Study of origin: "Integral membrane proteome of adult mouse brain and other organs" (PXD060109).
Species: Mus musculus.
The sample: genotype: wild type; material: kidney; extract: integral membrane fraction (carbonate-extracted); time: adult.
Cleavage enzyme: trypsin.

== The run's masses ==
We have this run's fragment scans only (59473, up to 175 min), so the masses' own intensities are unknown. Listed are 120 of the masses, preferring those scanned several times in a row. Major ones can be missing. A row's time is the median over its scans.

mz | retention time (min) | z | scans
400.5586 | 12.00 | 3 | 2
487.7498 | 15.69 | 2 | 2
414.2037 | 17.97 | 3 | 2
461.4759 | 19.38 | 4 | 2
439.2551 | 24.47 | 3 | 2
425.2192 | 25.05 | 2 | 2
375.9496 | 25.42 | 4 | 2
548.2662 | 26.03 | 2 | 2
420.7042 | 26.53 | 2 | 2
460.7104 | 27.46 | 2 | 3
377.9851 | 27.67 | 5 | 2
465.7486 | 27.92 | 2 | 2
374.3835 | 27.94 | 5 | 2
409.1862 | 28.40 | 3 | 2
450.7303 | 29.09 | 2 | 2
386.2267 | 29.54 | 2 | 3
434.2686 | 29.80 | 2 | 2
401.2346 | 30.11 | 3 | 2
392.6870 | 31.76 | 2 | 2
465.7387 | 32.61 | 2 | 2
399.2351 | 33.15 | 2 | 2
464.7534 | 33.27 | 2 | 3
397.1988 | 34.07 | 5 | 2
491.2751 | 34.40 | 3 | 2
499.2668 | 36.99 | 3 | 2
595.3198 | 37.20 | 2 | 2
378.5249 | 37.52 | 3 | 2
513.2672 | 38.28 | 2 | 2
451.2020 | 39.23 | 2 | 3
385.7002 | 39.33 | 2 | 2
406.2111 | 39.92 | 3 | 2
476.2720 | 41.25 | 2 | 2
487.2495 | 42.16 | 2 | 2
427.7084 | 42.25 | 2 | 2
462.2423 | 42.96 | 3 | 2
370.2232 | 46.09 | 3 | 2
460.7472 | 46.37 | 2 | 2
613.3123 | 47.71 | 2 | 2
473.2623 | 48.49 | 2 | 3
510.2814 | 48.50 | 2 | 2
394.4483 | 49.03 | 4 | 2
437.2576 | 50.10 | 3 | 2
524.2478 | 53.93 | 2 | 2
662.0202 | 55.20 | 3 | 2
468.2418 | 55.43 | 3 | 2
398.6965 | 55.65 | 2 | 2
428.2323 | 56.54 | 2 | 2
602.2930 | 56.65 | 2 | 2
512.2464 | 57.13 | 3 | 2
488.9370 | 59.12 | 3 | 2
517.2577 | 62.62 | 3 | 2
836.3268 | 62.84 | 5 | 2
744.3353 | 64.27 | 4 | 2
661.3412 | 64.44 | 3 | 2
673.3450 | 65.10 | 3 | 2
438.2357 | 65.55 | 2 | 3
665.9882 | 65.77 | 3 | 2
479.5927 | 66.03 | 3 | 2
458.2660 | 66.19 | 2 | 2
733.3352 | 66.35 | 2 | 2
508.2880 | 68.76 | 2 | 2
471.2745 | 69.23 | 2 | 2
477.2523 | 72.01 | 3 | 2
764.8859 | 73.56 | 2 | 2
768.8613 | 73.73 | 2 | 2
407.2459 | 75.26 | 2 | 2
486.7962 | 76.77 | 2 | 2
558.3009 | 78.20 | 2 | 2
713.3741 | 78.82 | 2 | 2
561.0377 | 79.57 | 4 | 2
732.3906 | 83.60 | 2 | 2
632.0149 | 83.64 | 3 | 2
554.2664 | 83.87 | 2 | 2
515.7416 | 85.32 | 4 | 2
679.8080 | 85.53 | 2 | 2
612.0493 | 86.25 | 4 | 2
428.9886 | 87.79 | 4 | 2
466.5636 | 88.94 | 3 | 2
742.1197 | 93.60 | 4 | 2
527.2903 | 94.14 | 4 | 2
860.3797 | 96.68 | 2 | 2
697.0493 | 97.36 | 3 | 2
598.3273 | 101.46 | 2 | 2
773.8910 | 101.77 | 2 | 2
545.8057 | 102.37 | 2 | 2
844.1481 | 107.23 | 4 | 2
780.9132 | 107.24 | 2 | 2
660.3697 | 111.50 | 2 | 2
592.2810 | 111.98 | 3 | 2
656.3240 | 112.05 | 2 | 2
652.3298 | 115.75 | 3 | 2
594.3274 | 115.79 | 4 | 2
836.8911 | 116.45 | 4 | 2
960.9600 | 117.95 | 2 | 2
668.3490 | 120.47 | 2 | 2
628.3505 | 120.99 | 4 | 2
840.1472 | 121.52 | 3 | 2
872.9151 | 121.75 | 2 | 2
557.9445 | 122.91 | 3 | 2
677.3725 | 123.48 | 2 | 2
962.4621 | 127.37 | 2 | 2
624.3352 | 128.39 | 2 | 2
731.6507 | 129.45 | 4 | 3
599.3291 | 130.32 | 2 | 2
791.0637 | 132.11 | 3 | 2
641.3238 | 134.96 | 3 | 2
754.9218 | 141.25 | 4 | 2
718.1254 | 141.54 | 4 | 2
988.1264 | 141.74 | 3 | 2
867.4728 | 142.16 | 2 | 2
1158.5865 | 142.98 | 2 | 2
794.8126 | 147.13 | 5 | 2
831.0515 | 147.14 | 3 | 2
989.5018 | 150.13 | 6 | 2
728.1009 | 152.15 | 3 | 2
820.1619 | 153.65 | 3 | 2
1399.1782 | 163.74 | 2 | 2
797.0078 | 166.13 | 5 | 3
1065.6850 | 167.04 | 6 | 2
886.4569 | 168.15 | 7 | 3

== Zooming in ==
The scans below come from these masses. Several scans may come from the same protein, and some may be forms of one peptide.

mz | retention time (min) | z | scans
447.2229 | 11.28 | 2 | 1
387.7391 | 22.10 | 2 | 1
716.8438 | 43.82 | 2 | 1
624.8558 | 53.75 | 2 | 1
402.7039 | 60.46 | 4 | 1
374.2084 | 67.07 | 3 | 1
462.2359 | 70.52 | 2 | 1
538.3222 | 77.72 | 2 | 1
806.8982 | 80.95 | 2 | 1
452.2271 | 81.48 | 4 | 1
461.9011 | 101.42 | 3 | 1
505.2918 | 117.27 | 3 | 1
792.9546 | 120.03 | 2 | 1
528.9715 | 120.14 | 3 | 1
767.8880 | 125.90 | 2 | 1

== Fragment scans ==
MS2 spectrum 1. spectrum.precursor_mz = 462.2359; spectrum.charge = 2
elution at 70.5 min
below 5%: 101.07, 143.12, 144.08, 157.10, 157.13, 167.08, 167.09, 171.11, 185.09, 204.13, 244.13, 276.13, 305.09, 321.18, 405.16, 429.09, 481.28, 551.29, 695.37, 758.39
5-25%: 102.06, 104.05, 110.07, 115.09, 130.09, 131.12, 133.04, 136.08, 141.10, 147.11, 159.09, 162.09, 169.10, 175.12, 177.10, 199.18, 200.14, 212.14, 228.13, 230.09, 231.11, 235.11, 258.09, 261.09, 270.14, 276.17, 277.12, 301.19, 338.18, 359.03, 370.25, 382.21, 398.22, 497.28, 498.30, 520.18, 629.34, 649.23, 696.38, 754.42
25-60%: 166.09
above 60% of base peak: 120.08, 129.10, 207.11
What each peak is: [(166.09, "y1 +F"), (200.14, "b2 +KA"), (370.25, "b4 +AV"), (498.30, "b5 +Q"), (629.34, "b6 +M"), (758.39, "b7 +E"), (277.12, "y2-H2O"), (481.28, "b5-NH3"), (101.07, "immonium Q"), (102.06, "immonium E"), (104.05, "immonium M"), (120.08, "immonium F")]
Top candidate: KAAVQMEF
Confidence in the match: very strong, 98%

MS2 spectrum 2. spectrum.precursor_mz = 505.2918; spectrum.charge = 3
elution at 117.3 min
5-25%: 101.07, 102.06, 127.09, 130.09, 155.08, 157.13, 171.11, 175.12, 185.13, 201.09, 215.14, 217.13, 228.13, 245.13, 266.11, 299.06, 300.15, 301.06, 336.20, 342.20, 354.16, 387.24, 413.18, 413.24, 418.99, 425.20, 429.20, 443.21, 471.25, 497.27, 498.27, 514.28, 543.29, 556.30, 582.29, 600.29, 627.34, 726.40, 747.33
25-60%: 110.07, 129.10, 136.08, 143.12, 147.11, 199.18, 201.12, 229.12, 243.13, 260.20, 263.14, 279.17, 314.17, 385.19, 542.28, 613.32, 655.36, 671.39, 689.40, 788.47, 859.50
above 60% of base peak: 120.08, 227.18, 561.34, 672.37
What each peak is: [(147.11, "y1 +K"), (260.20, "y2 +I"), (561.34, "y5 +GPF"), (689.40, "y6 +Q"), (788.47, "y7 +V"), (859.50, "y8 +A"), (229.12, "b2 +VE"), (342.20, "b3 +I"), (542.28, "b5 +EA"), (655.36, "b6 +I"), (726.40, "b7 +A"), (129.10, "y1-H2O"), (130.09, "y1-NH3"), (672.37, "y6-NH3"), (201.12, "a2"), (314.17, "int IEA"), (443.21, "int EIEA"), (101.07, "immonium Q"), (102.06, "immonium E"), (120.08, "immonium F")]
Top candidate: VEIEAIAVQGPFIK
Confidence in the match: very strong, 99%

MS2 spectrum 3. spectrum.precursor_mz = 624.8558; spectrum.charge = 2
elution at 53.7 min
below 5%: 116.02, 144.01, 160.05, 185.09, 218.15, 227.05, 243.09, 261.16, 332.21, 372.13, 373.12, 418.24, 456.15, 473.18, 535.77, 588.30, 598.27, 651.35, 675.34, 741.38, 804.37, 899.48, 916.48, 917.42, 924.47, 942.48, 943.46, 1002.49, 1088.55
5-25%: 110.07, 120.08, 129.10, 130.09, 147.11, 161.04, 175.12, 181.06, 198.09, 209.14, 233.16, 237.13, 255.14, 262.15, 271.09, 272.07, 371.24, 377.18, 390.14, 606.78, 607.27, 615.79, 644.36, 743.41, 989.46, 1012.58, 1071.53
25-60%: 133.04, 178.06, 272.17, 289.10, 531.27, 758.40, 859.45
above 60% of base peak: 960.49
What each peak is: [(147.11, "y1 +K"), (418.24, "y3 +DR"), (743.41, "y6 +PLD"), (899.48, "y8 +GV"), (1012.58, "y9 +L"), (237.13, "b2 +HV"), (129.10, "y1-H2O"), (130.09, "y1-NH3"), (332.21, "b3-H2O"), (209.14, "a2"), (110.07, "immonium H")]
Top candidate: HVLGVPLDDRK
Confidence in the match: strong, 90%
Likely interfering peptide: C[Carbamidomethyl]QTTNIC[Carbamidomethyl]VPR, 2+, precursor 624.79. Ions: y1 175.12, y2 272.17, b2 289.10, y3 371.24, b3 390.14, y4 531.27, y5 644.36, y6 758.40, y7 859.45, y8 960.49, y9 1088.55

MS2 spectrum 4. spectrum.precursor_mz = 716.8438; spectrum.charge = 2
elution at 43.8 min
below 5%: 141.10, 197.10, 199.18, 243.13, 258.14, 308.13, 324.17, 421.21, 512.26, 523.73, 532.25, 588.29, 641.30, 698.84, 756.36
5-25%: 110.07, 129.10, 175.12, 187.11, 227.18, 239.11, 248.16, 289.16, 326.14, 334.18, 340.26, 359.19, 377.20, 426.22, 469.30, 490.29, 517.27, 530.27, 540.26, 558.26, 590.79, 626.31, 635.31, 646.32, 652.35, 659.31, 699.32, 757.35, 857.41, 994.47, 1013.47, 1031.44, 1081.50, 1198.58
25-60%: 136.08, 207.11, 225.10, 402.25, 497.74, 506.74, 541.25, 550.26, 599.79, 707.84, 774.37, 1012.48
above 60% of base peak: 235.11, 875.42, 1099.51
What each peak is: [(175.12, "y1 +R"), (289.16, "y2 +N"), (402.25, "y3 +L"), (1198.58, "y10"), (599.79, "y10^2"), (235.11, "b2 +SF"), (1031.44, "b9"), (590.79, "y10-H2O^2"), (207.11, "a2"), (707.84, "p-H2O^2"), (136.08, "immonium Y")]
Top candidate: SFSSDRSYTLNR
Confidence in the match: strong, 90%

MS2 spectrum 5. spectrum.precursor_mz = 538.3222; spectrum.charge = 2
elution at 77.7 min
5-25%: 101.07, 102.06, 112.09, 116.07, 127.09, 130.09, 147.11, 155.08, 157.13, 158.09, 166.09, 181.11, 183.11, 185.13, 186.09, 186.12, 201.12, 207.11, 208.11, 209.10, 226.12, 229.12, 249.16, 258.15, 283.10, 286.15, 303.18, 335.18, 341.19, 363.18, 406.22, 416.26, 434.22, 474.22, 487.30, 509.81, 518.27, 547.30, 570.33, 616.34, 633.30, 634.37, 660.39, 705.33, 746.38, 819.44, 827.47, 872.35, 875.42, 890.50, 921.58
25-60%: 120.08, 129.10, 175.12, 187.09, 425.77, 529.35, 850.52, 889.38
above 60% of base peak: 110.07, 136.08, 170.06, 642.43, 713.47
What each peak is: [(175.12, "y1 +R"), (303.18, "y3 +AG"), (416.26, "y4 +I"), (529.35, "y5 +I"), (642.43, "y6 +L"), (713.47, "y7 +A"), (850.52, "y8 +H"), (425.77, "y8^2"), (921.58, "y9 +A"), (509.81, "y10^2 +P"), (155.08, "b2 +GP"), (226.12, "b3 +A"), (363.18, "b4 +H"), (434.22, "b5 +A"), (547.30, "b6 +L"), (660.39, "b7 +I"), (158.09, "y1-NH3"), (286.15, "y3-NH3"), (208.11, "b3-H2O"), (127.09, "a2"), (335.18, "a4"), (406.22, "a5"), (157.13, "int AL-CO"), (181.11, "int AH-CO"), (185.13, "int AL"), (209.10, "int AH"), (110.07, "immonium H"), (112.09, "immonium R-NH3")]
Top candidate: GPAHALIIAGR
Confidence in the match: very strong, 99%

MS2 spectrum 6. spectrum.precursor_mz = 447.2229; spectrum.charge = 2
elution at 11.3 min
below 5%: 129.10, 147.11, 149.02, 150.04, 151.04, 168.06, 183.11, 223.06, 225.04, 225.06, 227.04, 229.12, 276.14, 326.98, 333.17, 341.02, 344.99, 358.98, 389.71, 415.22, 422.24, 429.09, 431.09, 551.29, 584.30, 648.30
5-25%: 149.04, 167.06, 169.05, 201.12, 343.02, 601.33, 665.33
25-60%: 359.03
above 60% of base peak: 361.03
What each peak is: [(147.11, "y1 +K"), (422.24, "y3 +M[Oxidation]K"), (551.29, "y4 +E"), (665.33, "y5 +N"), (333.17, "y5^2"), (389.71, "y6^2 +I"), (229.12, "b2 +DI"), (129.10, "y1-H2O"), (601.33, "y5-CH4SO"), (648.30, "y5-NH3"), (201.12, "a2"), (415.22, "p-CH4SO^2")]
Top candidate: DINEM[Oxidation]KK
Confidence in the match: strong, 90%

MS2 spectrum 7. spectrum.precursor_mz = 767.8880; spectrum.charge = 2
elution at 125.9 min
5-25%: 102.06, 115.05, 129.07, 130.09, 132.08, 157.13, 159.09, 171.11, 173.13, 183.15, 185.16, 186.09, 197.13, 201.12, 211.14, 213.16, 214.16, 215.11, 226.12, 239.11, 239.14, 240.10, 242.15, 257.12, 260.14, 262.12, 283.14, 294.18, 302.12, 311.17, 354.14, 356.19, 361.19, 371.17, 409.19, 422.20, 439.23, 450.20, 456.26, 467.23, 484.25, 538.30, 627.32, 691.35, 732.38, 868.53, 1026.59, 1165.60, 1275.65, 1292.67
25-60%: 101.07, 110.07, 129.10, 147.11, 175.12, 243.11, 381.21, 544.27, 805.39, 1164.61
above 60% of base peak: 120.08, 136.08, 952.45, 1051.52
What each peak is: [(147.11, "y1 +K"), (294.18, "y2 +F"), (381.21, "y3 +S"), (544.27, "y4 +Y"), (691.35, "y5 +F"), (805.39, "y6 +N"), (952.45, "y7 +F"), (1051.52, "y8 +V"), (1164.61, "y9 +L"), (1292.67, "y10 +Q"), (115.05, "b2 +GG"), (243.11, "b3 +Q"), (371.17, "b4 +Q"), (484.25, "b5 +L"), (129.10, "y1-H2O"), (130.09, "y1-NH3"), (1275.65, "y10-NH3"), (354.14, "b4-NH3"), (467.23, "b5-NH3"), (215.11, "a3"), (456.26, "a5"), (185.16, "int LV-CO"), (186.09, "int GQ"), (213.16, "int LV"), (214.16, "int QL-CO"), (242.15, "int QL"), (257.12, "int QQ"), (262.12, "int FN"), (361.19, "int VFN"), (409.19, "int FNF"), (101.07, "immonium Q"), (120.08, "immonium F"), (136.08, "immonium Y")]
Top candidate: GGQQLVFNFYSFK
Confidence in the match: very strong, 99%

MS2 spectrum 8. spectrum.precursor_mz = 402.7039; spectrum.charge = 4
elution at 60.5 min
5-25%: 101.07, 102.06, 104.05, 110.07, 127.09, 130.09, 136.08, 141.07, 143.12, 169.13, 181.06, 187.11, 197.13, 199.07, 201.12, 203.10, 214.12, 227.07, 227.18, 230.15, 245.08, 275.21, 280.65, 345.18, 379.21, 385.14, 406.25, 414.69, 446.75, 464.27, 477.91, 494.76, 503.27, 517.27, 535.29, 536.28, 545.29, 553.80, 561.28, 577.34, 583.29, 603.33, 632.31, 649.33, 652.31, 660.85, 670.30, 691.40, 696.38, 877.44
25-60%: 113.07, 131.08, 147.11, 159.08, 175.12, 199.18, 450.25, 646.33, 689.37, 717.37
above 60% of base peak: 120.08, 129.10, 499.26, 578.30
What each peak is: [(147.11, "y1 +K"), (275.21, "y2 +K"), (406.25, "y3 +M"), (535.29, "y4 +E"), (649.33, "y5 +N"), (877.44, "y7 +DI"), (503.27, "y8^2 +K"), (553.80, "y9^2 +T"), (603.33, "y10^2 +V"), (660.85, "y11^2 +D"), (159.08, "b2 +GT"), (129.10, "y1-H2O"), (130.09, "y1-NH3"), (632.31, "y5-NH3"), (494.76, "y8-NH3^2"), (545.29, "y9-NH3^2"), (141.07, "b2-H2O"), (385.14, "b4-H2O"), (414.69, "b8-H2O^2"), (131.08, "a2"), (345.18, "int TKD"), (102.06, "immonium E"), (104.05, "immonium M")]
Top candidate: GTEDVTKDINEMKK
Confidence in the match: very strong, 99%

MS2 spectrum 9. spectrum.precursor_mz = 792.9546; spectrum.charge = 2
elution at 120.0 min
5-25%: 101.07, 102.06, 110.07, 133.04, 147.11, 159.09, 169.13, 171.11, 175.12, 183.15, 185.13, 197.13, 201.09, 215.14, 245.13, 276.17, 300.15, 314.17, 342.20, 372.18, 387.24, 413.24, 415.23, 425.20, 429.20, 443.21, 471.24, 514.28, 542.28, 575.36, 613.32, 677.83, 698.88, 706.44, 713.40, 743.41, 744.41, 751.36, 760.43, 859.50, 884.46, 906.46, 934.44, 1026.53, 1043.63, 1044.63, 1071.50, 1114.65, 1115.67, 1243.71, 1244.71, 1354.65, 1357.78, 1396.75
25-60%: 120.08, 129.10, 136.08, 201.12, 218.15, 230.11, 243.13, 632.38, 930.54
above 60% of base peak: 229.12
Compared with scan 2, the neutral mass is about 71.04 Da heavier. The peaks in common include scan 2's b2, b3 and b5. Shifted by that mass: that scan's y1 to 218.15 (y2 here), y5 to 632.38 (y6 here), y6 to 760.43 (y7 here), y7 to 859.50 (y8 here), y8 to 930.54 (y9 here).
What each peak is: [(218.15, "y2 +KA"), (575.36, "y5 +PFI"), (632.38, "y6 +G"), (760.43, "y7 +Q"), (859.50, "y8 +V"), (930.54, "y9 +A"), (1043.63, "y10 +I"), (1114.65, "y11 +A"), (1243.71, "y12 +E"), (743.41, "y14^2 +EI"), (229.12, "b2 +VE"), (342.20, "b3 +I"), (471.24, "b4 +E"), (542.28, "b5 +A"), (201.12, "a2"), (171.11, "int AV"), (185.13, "int AI"), (215.14, "int EI-CO"), (243.13, "int EI"), (245.13, "int PF"), (314.17, "int IEA"), (372.18, "int EIE"), (415.23, "int GPFI"), (101.07, "immonium Q"), (102.06, "immonium E"), (120.08, "immonium F"), (1044.63, "y10 isotope"), (1244.71, "y12 isotope")]
Top candidate: VEIEAIAVQGPFIKA
Confidence in the match: very strong, 99%

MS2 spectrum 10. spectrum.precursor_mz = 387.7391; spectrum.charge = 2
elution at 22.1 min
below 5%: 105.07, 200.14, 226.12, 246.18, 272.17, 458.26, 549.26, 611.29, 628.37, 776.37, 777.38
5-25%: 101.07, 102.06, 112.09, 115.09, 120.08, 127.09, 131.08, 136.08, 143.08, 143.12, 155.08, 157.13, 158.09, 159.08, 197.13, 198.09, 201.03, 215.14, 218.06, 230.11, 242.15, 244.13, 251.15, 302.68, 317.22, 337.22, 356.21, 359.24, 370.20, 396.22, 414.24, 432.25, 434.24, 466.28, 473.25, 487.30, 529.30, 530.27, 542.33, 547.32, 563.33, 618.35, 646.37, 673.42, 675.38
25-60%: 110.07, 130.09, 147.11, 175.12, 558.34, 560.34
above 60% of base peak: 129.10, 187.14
What each peak is: [(147.11, "y1 +K"), (246.18, "y2 +V"), (317.22, "y3 +A"), (432.25, "y4 +D"), (560.34, "y5 +K"), (673.42, "y6 +L"), (337.22, "y6^2"), (215.14, "b2 +TL"), (458.26, "b4 +KD"), (529.30, "b5 +A"), (628.37, "b6 +V"), (129.10, "y1-H2O"), (130.09, "y1-NH3"), (414.24, "y4-H2O"), (542.33, "y5-H2O"), (197.13, "b2-H2O"), (187.14, "a2")]
Top candidate: TLKDAVK
Confidence in the match: very strong, 99%

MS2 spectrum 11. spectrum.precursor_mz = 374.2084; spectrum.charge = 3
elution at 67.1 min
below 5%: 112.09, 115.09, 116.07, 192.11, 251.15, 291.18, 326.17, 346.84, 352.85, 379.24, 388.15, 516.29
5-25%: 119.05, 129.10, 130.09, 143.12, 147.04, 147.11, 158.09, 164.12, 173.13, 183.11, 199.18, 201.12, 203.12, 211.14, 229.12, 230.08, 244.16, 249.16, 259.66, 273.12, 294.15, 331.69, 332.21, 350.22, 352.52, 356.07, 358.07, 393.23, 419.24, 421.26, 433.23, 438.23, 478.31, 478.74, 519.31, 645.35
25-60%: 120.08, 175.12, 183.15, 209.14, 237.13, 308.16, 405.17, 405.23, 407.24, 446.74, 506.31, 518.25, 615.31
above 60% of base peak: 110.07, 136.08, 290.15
Relative to scan 3, this peptide measures about 128.09 Da lighter. The peaks in common include scan 3's b2. Moved by the same mass: that scan's y3 to 290.15 (y2 here), y6 to 615.31 (y5 here).
What each peak is: [(175.12, "y1 +R"), (290.15, "y2 +D"), (405.17, "y3 +D"), (615.31, "y5 +PL"), (308.16, "y5^2"), (237.13, "b2 +HV"), (350.22, "b3 +L"), (407.24, "b4 +G"), (506.31, "b5 +V"), (158.09, "y1-NH3"), (273.12, "y2-NH3"), (388.15, "y3-NH3"), (332.21, "b3-H2O"), (209.14, "a2"), (379.24, "a4"), (478.31, "a5"), (183.15, "int PL-CO"), (201.12, "int LD-CO"), (211.14, "int PL"), (229.12, "int LD"), (326.17, "int PLD"), (110.07, "immonium H"), (112.09, "immonium R-NH3")]
Top candidate: HVLGVPLDDR
Confidence in the match: very strong, 99%

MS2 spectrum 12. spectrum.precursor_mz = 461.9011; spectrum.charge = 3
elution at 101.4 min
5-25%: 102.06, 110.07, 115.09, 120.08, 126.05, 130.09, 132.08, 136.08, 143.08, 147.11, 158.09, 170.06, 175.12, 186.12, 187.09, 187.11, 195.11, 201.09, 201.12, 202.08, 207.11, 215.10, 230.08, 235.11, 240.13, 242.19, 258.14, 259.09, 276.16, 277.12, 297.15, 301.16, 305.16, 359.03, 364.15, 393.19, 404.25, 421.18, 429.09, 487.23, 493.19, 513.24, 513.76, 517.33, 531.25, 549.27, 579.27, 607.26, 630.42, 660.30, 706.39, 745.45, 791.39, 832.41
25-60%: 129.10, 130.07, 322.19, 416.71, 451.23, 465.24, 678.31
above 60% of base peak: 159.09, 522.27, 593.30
What each peak is: [(175.12, "y1 +R"), (322.19, "y2 +F"), (451.23, "y3 +E"), (522.27, "y4 +A"), (593.30, "y5 +A"), (297.15, "y5^2"), (706.39, "y6 +I"), (186.12, "b2 +GK"), (549.27, "b5 +SFE"), (678.31, "b6 +E"), (791.39, "b7 +I"), (158.09, "y1-NH3"), (305.16, "y2-NH3"), (531.25, "b5-H2O"), (660.30, "b6-H2O"), (115.09, "int AA-CO"), (143.08, "int AA"), (201.09, "int AE"), (207.11, "int SF-CO"), (235.11, "int SF"), (259.09, "int EE"), (277.12, "int FE"), (364.15, "int SFE"), (493.19, "int SFEE"), (102.06, "immonium E"), (120.08, "immonium F")]
Top candidate: GKSFEEIAAEFR
Confidence in the match: very strong, 99%
Likely interfering peptide: ETAHWKPPPWNDVDILKEK, 5+, precursor 461.44. Ions: y1 147.11, y2 276.16, y3 404.25, y4 517.33, y5 630.42, y6 745.45

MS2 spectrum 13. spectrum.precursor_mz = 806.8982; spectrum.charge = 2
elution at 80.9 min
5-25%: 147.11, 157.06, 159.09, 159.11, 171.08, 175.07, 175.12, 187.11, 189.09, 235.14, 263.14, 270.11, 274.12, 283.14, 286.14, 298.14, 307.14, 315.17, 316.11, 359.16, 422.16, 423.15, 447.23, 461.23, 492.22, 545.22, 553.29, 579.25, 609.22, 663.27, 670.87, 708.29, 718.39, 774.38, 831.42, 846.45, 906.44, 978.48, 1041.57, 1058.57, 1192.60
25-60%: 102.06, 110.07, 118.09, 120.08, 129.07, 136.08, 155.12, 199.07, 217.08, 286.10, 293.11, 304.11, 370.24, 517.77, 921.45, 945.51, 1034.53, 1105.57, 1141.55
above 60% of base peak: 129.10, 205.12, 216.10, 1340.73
What each peak is: [(118.09, "y1 +V"), (205.12, "y2 +S"), (370.24, "b4"), (774.38, "b7 +QM[Oxidation]E"), (921.45, "b8 +F"), (461.23, "b8^2"), (1034.53, "b9 +L"), (517.77, "b9^2"), (1105.57, "b10 +A"), (553.29, "b10^2"), (1192.60, "b11 +S"), (187.11, "y2-H2O"), (1041.57, "b10-CH4SO"), (286.10, "int SSE-H2O"), (304.11, "int SSE"), (102.06, "immonium E"), (120.08, "immonium F")]
Top candidate: KAAVQM[Oxidation]EFLASSESV
Confidence in the match: very strong, 99%

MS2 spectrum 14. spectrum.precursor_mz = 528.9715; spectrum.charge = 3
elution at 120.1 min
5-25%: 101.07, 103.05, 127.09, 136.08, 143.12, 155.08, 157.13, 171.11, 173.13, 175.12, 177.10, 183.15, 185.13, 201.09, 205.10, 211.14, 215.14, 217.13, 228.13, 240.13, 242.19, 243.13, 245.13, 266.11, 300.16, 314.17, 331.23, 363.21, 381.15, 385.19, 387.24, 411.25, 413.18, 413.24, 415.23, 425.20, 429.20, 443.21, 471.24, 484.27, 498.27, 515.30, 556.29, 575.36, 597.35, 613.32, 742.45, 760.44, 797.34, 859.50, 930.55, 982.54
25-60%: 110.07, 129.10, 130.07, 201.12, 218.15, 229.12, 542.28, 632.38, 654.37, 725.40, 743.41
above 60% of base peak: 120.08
The same neutral mass as scan 9, at another charge and at about the same time. The peaks in common include that scan's b4, b5, y2, y5, y6, y7, y8 and y9.
What each peak is: [(218.15, "y2 +KA"), (331.23, "y3 +I"), (575.36, "y5 +PF"), (632.38, "y6 +G"), (760.44, "y7 +Q"), (859.50, "y8 +V"), (930.55, "y9 +A"), (229.12, "b2 +VE"), (471.24, "b4 +IE"), (542.28, "b5 +A"), (201.12, "a2"), (314.17, "int IEA"), (415.23, "int GPFI"), (101.07, "immonium Q"), (120.08, "immonium F")]
Top candidate: VEIEAIAVQGPFIKA
Confidence in the match: very strong, 99%

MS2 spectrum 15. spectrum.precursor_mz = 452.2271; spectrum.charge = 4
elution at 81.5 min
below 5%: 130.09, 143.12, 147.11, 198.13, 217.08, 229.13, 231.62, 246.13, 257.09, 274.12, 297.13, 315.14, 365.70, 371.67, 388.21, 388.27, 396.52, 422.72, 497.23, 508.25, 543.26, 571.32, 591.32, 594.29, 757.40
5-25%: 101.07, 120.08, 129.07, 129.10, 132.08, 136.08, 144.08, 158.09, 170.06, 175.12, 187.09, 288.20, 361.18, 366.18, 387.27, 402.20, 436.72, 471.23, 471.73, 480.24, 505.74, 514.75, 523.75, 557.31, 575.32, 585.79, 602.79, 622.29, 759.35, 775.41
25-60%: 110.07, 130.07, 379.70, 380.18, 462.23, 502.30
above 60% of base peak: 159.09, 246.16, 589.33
What each peak is: none made
Top candidate: no peptide assigned

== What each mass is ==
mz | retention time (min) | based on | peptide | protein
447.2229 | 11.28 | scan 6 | DINEM[Oxidation]KK | Slc2a2
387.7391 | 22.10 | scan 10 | TLKDAVK | Ckap4
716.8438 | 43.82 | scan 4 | SFSSDRSYTLNR | Ank3
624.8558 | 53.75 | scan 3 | HVLGVPLDDRK | Slc2a2
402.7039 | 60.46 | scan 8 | GTEDVTKDINEMKK | Slc2a2
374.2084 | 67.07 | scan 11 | HVLGVPLDDR | Slc2a2
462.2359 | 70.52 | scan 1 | KAAVQMEF | Slc2a2
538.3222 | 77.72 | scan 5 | GPAHALIIAGR | Slc2a2
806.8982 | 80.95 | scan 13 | KAAVQM[Oxidation]EFLASSESV | Slc2a2
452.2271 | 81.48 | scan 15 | unlabelled | -
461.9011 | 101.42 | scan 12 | GKSFEEIAAEFR | Slc2a2
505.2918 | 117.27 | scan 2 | VEIEAIAVQGPFIK | Rida
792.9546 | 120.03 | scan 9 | VEIEAIAVQGPFIKA | Rida
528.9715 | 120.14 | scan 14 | VEIEAIAVQGPFIKA | Rida
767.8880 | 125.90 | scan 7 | GGQQLVFNFYSFK | Ank3

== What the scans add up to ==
- Scans 1, 3, 5, 6, 8, 11, 12 and 13: 8 peptides of Solute carrier family 2, facilitated glucose transporter member 2 (Slc2a2, P14246). These scans cover residues 44-54, 147-157, 264-277, 488-499 and 509-523 of its 523 residues.
- Scans 2, 9 and 14: 2 peptides of 2-iminobutanoate/2-iminopropanoate deaminase (Rida, P52760). These scans cover residues 121-135 of its 135 residues.
- Scans 4 and 7: 2 peptides of Ankyrin-3 (Ank3, G5E8K5). These scans cover residues 917-928 and 1380-1392 of its 1961 residues.